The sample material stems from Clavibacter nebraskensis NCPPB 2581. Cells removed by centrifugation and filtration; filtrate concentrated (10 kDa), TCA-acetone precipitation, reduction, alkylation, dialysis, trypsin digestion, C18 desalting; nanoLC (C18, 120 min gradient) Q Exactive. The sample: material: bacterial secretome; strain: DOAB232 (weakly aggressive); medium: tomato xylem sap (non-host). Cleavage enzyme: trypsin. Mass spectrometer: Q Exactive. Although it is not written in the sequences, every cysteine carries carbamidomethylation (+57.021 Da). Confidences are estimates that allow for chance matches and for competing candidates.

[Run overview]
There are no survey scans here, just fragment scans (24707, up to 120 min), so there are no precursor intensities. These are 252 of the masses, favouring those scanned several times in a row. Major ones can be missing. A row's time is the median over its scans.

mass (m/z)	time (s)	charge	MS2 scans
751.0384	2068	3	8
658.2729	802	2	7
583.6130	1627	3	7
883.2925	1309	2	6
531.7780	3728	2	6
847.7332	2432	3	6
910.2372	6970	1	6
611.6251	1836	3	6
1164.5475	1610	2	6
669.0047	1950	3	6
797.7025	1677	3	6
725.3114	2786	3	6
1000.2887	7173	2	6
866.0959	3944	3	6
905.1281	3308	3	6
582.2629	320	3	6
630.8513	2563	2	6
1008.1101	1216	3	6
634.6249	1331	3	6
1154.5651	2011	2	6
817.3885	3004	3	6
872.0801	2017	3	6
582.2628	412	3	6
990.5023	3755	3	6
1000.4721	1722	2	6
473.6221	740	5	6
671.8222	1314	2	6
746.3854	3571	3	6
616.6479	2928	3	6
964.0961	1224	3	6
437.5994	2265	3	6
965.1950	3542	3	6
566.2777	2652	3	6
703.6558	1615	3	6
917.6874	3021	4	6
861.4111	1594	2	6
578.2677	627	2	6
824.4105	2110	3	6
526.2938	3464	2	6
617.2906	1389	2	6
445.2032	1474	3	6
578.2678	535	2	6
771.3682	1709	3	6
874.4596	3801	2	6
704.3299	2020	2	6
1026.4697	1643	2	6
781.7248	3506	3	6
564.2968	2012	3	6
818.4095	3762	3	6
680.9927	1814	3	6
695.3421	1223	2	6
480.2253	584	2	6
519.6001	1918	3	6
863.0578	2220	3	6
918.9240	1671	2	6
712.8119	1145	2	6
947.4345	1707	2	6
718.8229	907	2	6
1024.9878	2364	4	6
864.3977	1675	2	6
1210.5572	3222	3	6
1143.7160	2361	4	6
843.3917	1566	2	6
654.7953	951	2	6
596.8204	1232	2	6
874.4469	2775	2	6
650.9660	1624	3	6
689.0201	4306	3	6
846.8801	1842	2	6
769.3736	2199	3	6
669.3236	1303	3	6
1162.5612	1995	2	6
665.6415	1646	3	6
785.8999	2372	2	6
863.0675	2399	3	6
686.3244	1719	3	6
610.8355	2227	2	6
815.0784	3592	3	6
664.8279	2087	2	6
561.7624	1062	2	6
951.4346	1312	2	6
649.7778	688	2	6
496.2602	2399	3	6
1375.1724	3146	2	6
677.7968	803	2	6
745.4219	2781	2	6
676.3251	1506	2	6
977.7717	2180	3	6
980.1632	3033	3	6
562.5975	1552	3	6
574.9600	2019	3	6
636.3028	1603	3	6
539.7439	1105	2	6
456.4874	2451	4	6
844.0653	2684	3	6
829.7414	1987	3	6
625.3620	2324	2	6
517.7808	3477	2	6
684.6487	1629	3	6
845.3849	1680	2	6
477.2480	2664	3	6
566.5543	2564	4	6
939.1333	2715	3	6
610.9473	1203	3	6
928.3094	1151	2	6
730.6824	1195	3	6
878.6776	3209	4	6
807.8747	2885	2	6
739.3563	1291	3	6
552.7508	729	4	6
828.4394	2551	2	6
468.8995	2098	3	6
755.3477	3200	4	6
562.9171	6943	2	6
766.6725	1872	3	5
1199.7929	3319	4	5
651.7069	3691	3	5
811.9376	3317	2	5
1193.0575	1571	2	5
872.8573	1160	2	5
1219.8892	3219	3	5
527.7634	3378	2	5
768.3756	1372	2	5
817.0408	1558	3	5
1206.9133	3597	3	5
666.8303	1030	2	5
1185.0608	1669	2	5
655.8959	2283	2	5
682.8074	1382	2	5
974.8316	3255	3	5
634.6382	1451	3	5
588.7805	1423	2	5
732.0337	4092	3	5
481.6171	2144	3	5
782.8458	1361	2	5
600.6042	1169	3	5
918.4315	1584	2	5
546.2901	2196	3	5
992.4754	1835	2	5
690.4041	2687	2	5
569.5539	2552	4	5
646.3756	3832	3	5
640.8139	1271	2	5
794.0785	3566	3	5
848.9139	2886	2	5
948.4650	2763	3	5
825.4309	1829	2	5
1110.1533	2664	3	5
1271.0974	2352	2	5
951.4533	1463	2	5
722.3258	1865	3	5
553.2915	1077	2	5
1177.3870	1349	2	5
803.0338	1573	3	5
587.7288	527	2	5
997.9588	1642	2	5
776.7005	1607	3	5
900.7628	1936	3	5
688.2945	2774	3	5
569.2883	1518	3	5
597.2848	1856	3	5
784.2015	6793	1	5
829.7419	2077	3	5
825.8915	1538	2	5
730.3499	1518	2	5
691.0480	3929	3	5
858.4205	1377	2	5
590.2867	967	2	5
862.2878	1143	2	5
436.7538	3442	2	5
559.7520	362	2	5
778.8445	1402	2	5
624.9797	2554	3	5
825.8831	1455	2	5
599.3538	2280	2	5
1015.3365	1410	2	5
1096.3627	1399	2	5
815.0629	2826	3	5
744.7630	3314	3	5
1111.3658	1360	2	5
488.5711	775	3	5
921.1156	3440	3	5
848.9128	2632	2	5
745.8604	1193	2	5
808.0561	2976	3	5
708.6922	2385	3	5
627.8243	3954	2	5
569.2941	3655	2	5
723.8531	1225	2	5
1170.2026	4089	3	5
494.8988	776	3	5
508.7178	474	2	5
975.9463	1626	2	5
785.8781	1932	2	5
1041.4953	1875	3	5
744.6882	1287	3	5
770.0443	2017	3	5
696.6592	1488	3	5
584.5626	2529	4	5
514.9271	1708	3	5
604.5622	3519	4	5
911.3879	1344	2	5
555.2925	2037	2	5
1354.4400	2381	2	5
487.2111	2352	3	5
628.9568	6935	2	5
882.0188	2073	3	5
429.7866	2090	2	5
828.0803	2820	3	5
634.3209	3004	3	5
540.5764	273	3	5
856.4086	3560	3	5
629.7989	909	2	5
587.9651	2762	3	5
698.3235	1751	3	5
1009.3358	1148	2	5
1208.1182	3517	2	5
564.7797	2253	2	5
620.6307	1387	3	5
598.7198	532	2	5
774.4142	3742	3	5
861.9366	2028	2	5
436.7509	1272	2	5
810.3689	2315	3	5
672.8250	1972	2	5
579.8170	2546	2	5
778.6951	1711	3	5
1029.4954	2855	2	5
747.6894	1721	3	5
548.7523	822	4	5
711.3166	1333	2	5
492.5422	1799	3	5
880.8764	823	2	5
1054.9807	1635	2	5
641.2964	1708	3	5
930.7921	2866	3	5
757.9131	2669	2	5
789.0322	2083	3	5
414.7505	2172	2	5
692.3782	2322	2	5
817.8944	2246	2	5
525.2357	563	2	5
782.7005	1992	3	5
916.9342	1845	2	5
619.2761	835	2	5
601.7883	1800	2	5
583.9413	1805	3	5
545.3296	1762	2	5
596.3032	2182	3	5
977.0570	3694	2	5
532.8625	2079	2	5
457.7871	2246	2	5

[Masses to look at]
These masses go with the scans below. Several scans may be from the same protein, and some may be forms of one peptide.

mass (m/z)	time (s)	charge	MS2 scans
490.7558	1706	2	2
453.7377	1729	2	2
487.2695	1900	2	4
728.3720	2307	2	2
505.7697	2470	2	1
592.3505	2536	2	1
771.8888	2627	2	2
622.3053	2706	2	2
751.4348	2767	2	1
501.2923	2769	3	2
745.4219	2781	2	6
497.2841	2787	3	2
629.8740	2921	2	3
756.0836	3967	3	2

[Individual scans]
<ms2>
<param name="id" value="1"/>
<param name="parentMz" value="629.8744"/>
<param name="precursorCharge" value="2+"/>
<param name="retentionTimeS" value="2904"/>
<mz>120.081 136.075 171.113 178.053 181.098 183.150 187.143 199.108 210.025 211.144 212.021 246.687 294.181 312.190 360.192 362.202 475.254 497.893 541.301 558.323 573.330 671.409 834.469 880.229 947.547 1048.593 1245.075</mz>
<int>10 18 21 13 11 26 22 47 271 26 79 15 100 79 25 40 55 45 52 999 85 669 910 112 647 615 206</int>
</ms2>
Top candidate: LPTLYLPVNTK
Estimated confidence: 0.99
Also possible: n/a
Annotated peaks:
ion	m/z
Imm-Y	136.075
internal PT-CO	171.113
internal PT-H2O	181.098
a2	183.150
internal PT	199.108
b2	211.144
b3-H2O	294.181
b3	312.190
y3	362.202
internal PTLY	475.254
y5-NH3	541.301
y5	558.323
y10++	573.330
y6	671.409
y7	834.469
y8	947.547
y9	1048.593

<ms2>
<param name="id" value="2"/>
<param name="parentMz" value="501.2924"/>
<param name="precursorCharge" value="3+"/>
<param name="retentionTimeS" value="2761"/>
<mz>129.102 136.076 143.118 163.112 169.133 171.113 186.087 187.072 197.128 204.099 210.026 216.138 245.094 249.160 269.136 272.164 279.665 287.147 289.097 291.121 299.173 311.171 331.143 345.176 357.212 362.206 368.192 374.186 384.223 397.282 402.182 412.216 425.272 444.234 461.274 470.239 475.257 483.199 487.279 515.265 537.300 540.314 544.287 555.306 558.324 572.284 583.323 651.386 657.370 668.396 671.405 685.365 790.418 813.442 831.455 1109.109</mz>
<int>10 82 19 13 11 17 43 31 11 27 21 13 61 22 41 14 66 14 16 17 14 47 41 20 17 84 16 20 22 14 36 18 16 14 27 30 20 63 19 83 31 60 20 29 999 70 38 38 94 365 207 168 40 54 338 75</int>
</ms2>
Compared with scan 1, this peptide measures about 243.12 Da heavier. Shared peaks include scan 1's y3, y5 and y6. Shifted by that mass: that scan's b3 to 555.306 (b5 here).
Top candidate: DKLPTLYLPVNTK
Estimated confidence: 0.99
Also possible: n/a
Annotated peaks:
ion	m/z
y1-H2O	129.102
Imm-Y	136.076
internal PV-CO	169.133
internal PV	197.128
a2	216.138
y5++	279.665
internal PVN	311.171
y3-NH3	345.176
b3	357.212
y3	362.206
internal PVNT	412.216
internal LPTL	425.272
y4	461.274
internal PTLY	475.257
b5-H2O	537.300
y5-H2O	540.314
b5	555.306
y5	558.324
b6	668.396
y6	671.405
b7-H2O	813.442
b7	831.455

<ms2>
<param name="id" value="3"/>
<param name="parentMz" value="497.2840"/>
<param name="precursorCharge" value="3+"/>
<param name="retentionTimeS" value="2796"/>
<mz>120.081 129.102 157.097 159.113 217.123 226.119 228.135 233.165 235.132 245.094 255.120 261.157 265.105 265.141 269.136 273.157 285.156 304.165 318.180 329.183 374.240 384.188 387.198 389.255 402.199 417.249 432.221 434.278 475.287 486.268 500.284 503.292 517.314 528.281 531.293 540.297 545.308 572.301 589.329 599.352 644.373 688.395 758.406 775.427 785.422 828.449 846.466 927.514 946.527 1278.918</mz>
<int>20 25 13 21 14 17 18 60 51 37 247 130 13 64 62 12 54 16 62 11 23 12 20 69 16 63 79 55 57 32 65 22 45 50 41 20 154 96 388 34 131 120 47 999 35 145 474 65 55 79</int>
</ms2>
Top candidate: IFGVQVASVNTLNK
Estimated confidence: 0.99
Also possible: n/a
Annotated peaks:
ion	m/z
Imm-F	120.081
y1-H2O	129.102
internal GV	157.097
internal VQ	228.135
a2	233.165
b2	261.157
internal GVQ	285.156
internal FGV	304.165
b3	318.180
internal NTL	329.183
y3	374.240
a4	389.255
internal SVNT	402.199
b4	417.249
internal FGVQ	432.221
y4	475.287
a5	517.314
b5-NH3	528.281
b5	545.308
y5-NH3	572.301
y5	589.329
b6	644.373
y6	688.395
y7-NH3	758.406
y7	775.427
b8-NH3	785.422
y8-H2O	828.449
y8	846.466
y9-H2O	927.514

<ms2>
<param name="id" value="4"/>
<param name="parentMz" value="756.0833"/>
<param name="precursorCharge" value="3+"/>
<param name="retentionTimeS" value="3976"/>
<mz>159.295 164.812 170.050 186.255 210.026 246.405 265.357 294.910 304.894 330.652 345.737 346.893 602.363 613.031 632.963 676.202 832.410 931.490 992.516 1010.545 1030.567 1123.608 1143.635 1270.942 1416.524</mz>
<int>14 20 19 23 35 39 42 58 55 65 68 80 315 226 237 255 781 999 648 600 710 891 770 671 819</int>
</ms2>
Top candidate: VGQALTGPQSAILVVDDLATAAR
Estimated confidence: 0.90
Also possible: n/a
Annotated peaks:
ion	m/z
y6	602.363
y8	832.410
y9	931.490
b11-H2O	992.516
b11	1010.545
y10	1030.567
b12	1123.608
y11	1143.635

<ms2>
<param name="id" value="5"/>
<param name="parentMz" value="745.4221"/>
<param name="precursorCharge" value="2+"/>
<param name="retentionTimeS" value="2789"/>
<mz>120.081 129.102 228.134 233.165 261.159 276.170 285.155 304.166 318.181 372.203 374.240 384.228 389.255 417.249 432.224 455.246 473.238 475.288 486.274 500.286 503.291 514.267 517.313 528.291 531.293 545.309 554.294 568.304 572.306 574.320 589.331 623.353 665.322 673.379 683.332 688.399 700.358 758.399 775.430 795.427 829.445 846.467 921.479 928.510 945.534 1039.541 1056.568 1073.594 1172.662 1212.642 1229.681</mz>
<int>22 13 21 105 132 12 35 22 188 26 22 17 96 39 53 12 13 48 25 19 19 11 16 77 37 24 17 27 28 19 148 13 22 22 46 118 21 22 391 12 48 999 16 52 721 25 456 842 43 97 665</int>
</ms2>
The same neutral mass as scan 3, in a different charge state and at about the same time. The peaks in common include that scan's b4, b5, y3, y4, y5, y6, y7 and y8.
Top candidate: IFGVQVASVNTLNK
Estimated confidence: 0.99
Also possible: n/a
Annotated peaks:
ion	m/z
Imm-F	120.081
y1-H2O	129.102
internal VQ	228.134
a2	233.165
b2	261.159
internal GVQ	285.155
internal FGV	304.166
b3	318.181
y3	374.240
a4	389.255
b4	417.249
internal FGVQ	432.224
y4	475.288
a5	517.313
b5	545.309
y5-NH3	572.306
y5	589.331
y6	688.399
y7-NH3	758.399
y7	775.430
y8-NH3	829.445
y8	846.467
y9-NH3	928.510
y9	945.534
y10-NH3	1056.568
y10	1073.594
y11	1172.662
b12	1229.681

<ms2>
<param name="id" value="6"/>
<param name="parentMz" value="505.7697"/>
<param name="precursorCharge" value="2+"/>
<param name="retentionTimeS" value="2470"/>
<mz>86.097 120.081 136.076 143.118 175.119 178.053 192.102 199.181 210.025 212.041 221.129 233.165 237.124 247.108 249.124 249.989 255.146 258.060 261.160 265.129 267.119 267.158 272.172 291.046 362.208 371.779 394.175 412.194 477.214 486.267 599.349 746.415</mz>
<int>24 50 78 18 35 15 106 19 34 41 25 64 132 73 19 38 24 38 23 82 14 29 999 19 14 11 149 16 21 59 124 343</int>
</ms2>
Top candidate: YTFIVDPR
Estimated confidence: 0.99
Also possible: n/a
Annotated peaks:
ion	m/z
Imm-L/I	86.097
Imm-F	120.081
Imm-Y	136.076
y1	175.119
internal TF-CO	221.129
internal FI-CO	233.165
a2	237.124
b2-H2O	247.108
internal TF	249.124
y2-NH3	255.146
internal FI	261.160
y2	272.172
internal TFI	362.208
b3-H2O	394.175
b3	412.194
y4	486.267
y5	599.349
y6	746.415

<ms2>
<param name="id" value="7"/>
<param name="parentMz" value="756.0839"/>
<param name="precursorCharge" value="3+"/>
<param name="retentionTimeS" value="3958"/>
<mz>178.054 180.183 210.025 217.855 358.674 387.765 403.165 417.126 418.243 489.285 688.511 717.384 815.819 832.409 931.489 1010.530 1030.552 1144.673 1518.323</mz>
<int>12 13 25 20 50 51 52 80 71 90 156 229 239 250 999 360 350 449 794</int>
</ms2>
Same precursor as scan 4 and at about the same time. Recurring here: scan 4's b11, y8, y9 and y10.
Top candidate: VGQALTGPQSAILVVDDLATAAR
Estimated confidence: 0.90
Also possible: n/a
Annotated peaks:
ion	m/z
y4	418.243
y5	489.285
y7	717.384
y8	832.409
y9	931.489
b11	1010.530
y10	1030.552

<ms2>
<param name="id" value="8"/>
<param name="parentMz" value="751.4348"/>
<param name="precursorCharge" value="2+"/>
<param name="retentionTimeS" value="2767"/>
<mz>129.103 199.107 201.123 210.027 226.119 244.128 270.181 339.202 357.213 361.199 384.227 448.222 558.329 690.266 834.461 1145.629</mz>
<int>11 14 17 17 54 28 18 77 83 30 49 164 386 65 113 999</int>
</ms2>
Top candidate: DKLPTLYLPVNTK
Estimated confidence: 0.90
Also possible: n/a
Annotated peaks:
ion	m/z
y1-H2O	129.103
b2-H2O	226.119
b2	244.128
b3-H2O	339.202
b3	357.213
y5	558.329
y7	834.461

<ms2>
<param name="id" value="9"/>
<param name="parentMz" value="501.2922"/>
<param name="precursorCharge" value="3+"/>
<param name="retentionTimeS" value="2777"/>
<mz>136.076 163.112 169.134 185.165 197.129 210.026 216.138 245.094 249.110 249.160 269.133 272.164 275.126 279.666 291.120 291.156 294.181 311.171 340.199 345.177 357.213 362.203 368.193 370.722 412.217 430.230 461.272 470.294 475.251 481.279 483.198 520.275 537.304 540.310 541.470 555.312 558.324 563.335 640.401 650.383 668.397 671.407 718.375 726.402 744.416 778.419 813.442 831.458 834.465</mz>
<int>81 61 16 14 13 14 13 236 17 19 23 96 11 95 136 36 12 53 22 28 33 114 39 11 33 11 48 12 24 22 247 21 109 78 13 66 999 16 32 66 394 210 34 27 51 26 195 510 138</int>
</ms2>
The same neutral mass as scan 8, in a different charge state and at about the same time. The peaks in common include scan 8's b3, y5 and y7.
Top candidate: DKLPTLYLPVNTK
Estimated confidence: 0.99
Also possible: n/a
Annotated peaks:
ion	m/z
Imm-Y	136.076
internal PV-CO	169.134
internal PV	197.129
y5++	279.666
internal PVN	311.171
y3-NH3	345.177
b3	357.213
y3	362.203
internal PVNT	412.217
y4	461.272
internal PTLY	475.251
b5-H2O	537.304
y5-H2O	540.310
b5	555.312
y5	558.324
a6	640.401
b6-H2O	650.383
b6	668.397
y6	671.407
b7-H2O	813.442
b7	831.458
y7	834.465

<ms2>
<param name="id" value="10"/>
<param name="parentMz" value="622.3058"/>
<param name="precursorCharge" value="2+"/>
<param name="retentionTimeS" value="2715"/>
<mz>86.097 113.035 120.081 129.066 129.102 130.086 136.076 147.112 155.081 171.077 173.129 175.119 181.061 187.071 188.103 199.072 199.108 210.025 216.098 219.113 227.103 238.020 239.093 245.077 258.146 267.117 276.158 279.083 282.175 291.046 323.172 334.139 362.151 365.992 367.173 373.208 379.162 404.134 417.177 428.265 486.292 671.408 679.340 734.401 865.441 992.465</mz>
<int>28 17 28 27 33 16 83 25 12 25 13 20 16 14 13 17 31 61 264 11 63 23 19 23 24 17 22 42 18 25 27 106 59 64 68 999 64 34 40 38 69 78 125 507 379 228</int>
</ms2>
Top candidate: TNYMTFIPEK
Estimated confidence: 0.99
Also possible: n/a
Annotated peaks:
ion	m/z
Imm-L/I	86.097
Imm-F	120.081
y1-H2O	129.102
y1-NH3	130.086
Imm-Y	136.076
y1	147.112
a2	188.103
b2-NH3	199.072
internal PE-CO	199.108
b2	216.098
internal PE	227.103
y2-H2O	258.146
y2	276.158
y3	373.208
b3	379.162
y4	486.292
y6	734.401
y7	865.441

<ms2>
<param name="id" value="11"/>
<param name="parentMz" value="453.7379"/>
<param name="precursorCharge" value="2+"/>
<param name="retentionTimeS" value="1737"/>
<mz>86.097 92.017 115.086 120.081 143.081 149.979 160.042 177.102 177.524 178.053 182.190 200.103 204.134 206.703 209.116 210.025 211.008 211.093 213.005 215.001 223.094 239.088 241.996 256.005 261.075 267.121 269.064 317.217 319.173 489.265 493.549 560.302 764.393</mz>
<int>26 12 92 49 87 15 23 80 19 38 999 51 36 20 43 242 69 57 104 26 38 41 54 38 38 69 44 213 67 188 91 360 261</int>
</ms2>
Top candidate: AAGFAGDLGK
Estimated confidence: 0.99
Also possible: n/a
Annotated peaks:
ion	m/z
Imm-L/I	86.097
a2	115.086
Imm-F	120.081
b2	143.081
b3	200.103
y2	204.134
y3	317.217
y5	489.265
y6	560.302
y8	764.393

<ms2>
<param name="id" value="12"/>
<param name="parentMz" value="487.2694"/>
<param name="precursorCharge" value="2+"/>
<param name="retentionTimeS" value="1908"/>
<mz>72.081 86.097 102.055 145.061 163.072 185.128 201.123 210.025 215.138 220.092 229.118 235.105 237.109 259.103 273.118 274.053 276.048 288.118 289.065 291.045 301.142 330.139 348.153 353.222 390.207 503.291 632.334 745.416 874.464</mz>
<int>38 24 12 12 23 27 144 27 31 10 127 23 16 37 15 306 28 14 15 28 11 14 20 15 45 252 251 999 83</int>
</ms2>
Top candidate: VELELNTR
Estimated confidence: 0.99
Also possible: n/a
Annotated peaks:
ion	m/z
Imm-V	72.081
Imm-L/I	86.097
Imm-E	102.055
a2	201.123
b2	229.118
y3	390.207
y4	503.291
y5	632.334
y6	745.416
y7	874.464

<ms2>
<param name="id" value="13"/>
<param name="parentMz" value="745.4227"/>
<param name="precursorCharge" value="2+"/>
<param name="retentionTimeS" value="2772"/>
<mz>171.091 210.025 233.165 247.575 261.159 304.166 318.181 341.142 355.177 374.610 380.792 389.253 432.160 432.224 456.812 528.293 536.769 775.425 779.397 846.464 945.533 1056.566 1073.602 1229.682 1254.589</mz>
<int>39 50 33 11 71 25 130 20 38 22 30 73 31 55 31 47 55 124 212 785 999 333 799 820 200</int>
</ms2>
The same neutral mass as scan 3, in a different charge state and at about the same time. Shared peaks include that scan's b2, b3, y7 and y8.
Top candidate: IFGVQVASVNTLNK
Estimated confidence: 0.99
Also possible: n/a
Annotated peaks:
ion	m/z
a2	233.165
b2	261.159
internal FGV	304.166
b3	318.181
internal FGVQ	432.224
y10-H2O++	528.293
y7	775.425
y8	846.464
y9	945.533
y10-NH3	1056.566
y10	1073.602
b12	1229.682

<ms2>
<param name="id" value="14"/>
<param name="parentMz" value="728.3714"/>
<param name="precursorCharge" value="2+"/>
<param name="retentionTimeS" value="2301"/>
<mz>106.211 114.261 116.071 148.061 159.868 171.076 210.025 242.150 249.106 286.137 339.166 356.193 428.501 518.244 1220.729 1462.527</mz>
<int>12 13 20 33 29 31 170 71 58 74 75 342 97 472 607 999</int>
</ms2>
Top candidate: LQNLPGTDVPATTE
Estimated confidence: 0.90
Also possible: n/a
Annotated peaks:
ion	m/z
y1	148.061
b2	242.150
y2	249.106
b3-NH3	339.166
b3	356.193
y5	518.244

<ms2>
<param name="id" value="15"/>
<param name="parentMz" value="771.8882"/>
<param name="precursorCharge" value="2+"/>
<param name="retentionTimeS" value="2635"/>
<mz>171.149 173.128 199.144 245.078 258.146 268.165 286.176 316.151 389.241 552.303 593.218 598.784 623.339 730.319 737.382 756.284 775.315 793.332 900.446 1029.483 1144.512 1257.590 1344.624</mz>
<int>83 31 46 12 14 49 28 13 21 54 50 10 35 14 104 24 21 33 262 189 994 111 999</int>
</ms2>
Top candidate: VVSIDEYNAYIEK
Estimated confidence: 0.99
Also possible: n/a
Annotated peaks:
ion	m/z
a2	171.149
b2	199.144
internal DE	245.078
y2-H2O	258.146
b3-H2O	268.165
b3	286.176
internal SID	316.151
y3	389.241
y4	552.303
y5	623.339
y6	737.382
y7	900.446
y8	1029.483
y9	1144.512
y10	1257.590
y11	1344.624

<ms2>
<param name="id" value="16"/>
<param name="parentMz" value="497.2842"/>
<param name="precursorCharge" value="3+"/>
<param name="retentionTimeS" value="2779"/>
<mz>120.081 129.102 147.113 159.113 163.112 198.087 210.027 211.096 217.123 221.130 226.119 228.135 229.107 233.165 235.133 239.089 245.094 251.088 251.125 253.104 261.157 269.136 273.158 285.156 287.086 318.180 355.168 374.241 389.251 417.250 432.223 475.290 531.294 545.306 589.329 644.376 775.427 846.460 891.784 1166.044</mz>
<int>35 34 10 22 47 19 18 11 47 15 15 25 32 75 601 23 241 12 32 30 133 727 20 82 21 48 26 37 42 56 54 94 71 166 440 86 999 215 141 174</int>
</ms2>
Same neutral mass as scan 13, in a different charge state and at about the same time. Recurring here: scan 13's b2, b3, y7 and y8.
Top candidate: IFGVQVASVNTLNK
Estimated confidence: 0.99
Also possible: n/a
Annotated peaks:
ion	m/z
Imm-F	120.081
y1-H2O	129.102
y1	147.113
internal VQ	228.135
a2	233.165
b2	261.157
internal GVQ	285.156
b3	318.180
y3	374.241
a4	389.251
b4	417.250
internal FGVQ	432.223
y4	475.290
b5	545.306
y5	589.329
b6	644.376
y7	775.427
y8	846.460

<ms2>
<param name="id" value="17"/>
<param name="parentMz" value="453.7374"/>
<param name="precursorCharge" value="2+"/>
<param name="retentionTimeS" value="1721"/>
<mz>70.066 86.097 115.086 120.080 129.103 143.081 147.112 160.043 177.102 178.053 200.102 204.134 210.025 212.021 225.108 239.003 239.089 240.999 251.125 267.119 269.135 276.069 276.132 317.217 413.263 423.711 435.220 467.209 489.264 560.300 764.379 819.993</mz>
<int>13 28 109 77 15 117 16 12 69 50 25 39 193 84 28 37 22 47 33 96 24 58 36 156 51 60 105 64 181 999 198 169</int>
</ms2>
The same precursor as scan 11 and at about the same time. The peaks in common include that scan's b2, b3, y2, y3, y5 and y6.
Top candidate: AAGFAGDLGK
Estimated confidence: 0.99
Also possible: n/a
Annotated peaks:
ion	m/z
Imm-L/I	86.097
a2	115.086
Imm-F	120.080
y1-H2O	129.103
b2	143.081
y1	147.112
b3	200.102
y2	204.134
internal AGF	276.132
y3	317.217
y5	489.264
y6	560.300

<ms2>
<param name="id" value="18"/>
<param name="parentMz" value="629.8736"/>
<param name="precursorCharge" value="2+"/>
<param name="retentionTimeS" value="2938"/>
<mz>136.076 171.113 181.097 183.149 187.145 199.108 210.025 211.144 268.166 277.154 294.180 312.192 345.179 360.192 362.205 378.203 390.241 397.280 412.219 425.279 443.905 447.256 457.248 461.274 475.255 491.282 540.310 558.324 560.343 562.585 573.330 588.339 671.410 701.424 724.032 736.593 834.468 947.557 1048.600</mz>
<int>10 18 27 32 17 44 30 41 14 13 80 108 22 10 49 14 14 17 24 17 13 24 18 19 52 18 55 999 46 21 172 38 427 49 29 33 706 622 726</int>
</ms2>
The same precursor as scan 1. Shared peaks include scan 1's b3, y3, y5, y6, y7, y8, y9 and y10++.
Top candidate: LPTLYLPVNTK
Estimated confidence: 0.99
Also possible: n/a
Annotated peaks:
ion	m/z
Imm-Y	136.076
internal PT-CO	171.113
internal PT-H2O	181.097
a2	183.149
internal PT	199.108
b2	211.144
internal LY	277.154
b3-H2O	294.180
b3	312.192
y3-NH3	345.179
internal TLY-H2O	360.192
y3	362.205
internal TLY	378.203
internal LYL	390.241
a4	397.280
internal PVNT	412.219
b4	425.279
y4	461.274
internal PTLY	475.255
y5-H2O	540.310
y5	558.324
a5	560.343
y10++	573.330
b5	588.339
y6	671.410
b6	701.424
y7	834.468
y8	947.557
y9	1048.600

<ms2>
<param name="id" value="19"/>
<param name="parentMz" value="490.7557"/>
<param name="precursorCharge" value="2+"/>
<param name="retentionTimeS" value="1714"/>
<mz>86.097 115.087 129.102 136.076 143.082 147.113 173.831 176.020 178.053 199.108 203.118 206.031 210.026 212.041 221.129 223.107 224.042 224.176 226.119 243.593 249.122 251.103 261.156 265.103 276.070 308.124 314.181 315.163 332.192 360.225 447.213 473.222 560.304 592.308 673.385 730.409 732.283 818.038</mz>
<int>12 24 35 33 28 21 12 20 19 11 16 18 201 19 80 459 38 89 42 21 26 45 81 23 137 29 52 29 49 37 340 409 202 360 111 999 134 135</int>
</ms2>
Top candidate: SYGLIDQGK
Estimated confidence: 0.99
Also possible: n/a
Annotated peaks:
ion	m/z
Imm-L/I	86.097
y1-H2O	129.102
Imm-Y	136.076
y1	147.113
a2	223.107
b2	251.103
b3	308.124
y3-H2O	314.181
y3-NH3	315.163
y3	332.192
y5	560.304
y6	673.385
y7	730.409

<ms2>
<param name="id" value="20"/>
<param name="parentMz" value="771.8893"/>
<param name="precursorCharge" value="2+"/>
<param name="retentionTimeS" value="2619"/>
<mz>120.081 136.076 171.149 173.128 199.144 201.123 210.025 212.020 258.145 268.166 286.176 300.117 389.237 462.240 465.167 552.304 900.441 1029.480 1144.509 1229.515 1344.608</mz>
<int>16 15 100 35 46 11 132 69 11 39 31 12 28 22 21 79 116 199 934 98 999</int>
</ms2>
The same precursor as scan 15 and at about the same time. Shared peaks include that scan's b2, b3, y3, y4, y7, y8, y9 and y11.
Top candidate: VVSIDEYNAYIEK
Estimated confidence: 0.99
Also possible: n/a
Annotated peaks:
ion	m/z
Imm-Y	136.076
a2	171.149
internal SI-CO	173.128
b2	199.144
internal SI	201.123
y2-H2O	258.145
b3-H2O	268.166
b3	286.176
y3	389.237
y4	552.304
y7	900.441
y8	1029.480
y9	1144.509
y11	1344.608

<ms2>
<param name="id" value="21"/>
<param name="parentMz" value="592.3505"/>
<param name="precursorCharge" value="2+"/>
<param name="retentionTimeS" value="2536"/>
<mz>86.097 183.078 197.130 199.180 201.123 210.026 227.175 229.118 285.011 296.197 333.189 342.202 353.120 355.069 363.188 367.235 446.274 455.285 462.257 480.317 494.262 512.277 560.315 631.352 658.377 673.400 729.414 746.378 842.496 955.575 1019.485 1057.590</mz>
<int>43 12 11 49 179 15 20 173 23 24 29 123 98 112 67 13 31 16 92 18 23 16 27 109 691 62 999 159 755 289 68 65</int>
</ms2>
Top candidate: DIIIAPVVSEK
Estimated confidence: 0.99
Also possible: n/a
Annotated peaks:
ion	m/z
Imm-L/I	86.097
internal PV	197.130
internal II-CO	199.180
a2	201.123
internal II	227.175
b2	229.118
internal PVV	296.197
b3	342.202
y3	363.188
internal APVV	367.235
b4	455.285
y4	462.257
y6	658.377
y7	729.414
y8	842.496
y9	955.575

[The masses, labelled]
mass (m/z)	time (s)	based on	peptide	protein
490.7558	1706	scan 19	SYGLIDQGK	rplW
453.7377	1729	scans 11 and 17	AAGFAGDLGK	ctaC
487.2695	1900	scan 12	VELELNTR	ctaC
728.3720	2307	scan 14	LQNLPGTDVPATTE	ctaC
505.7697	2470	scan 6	YTFIVDPR	rplW
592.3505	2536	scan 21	DIIIAPVVSEK	rplW
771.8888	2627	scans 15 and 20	VVSIDEYNAYIEK	ctaC
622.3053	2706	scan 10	TNYMTFIPEK	ctaC
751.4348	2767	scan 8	DKLPTLYLPVNTK	ctaC
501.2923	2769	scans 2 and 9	DKLPTLYLPVNTK	ctaC
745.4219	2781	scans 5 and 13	IFGVQVASVNTLNK	rplW
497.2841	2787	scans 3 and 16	IFGVQVASVNTLNK	rplW
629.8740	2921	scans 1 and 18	LPTLYLPVNTK	ctaC
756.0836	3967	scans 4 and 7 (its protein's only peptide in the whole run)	VGQALTGPQSAILVVDDLATAAR	hisD (rests on one peptide)

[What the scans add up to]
- Scans 1, 2, 8, 9, 10, 11, 12, 14, 15, 17, 18 and 20: 7 peptides of Cytochrome aa3 subunit 2 (ctaC, A0AAI8ZIW9). These scans cover residues 181-201, 223-232, 257-269, 272-281 and 286-299 of its 303 residues.
- Scans 3, 5, 6, 13, 16, 19 and 21: 4 peptides of Large ribosomal subunit protein uL23 (rplW, A0AAI8ZK91). These scans cover residues 10-37 and 50-63 of its 99 residues.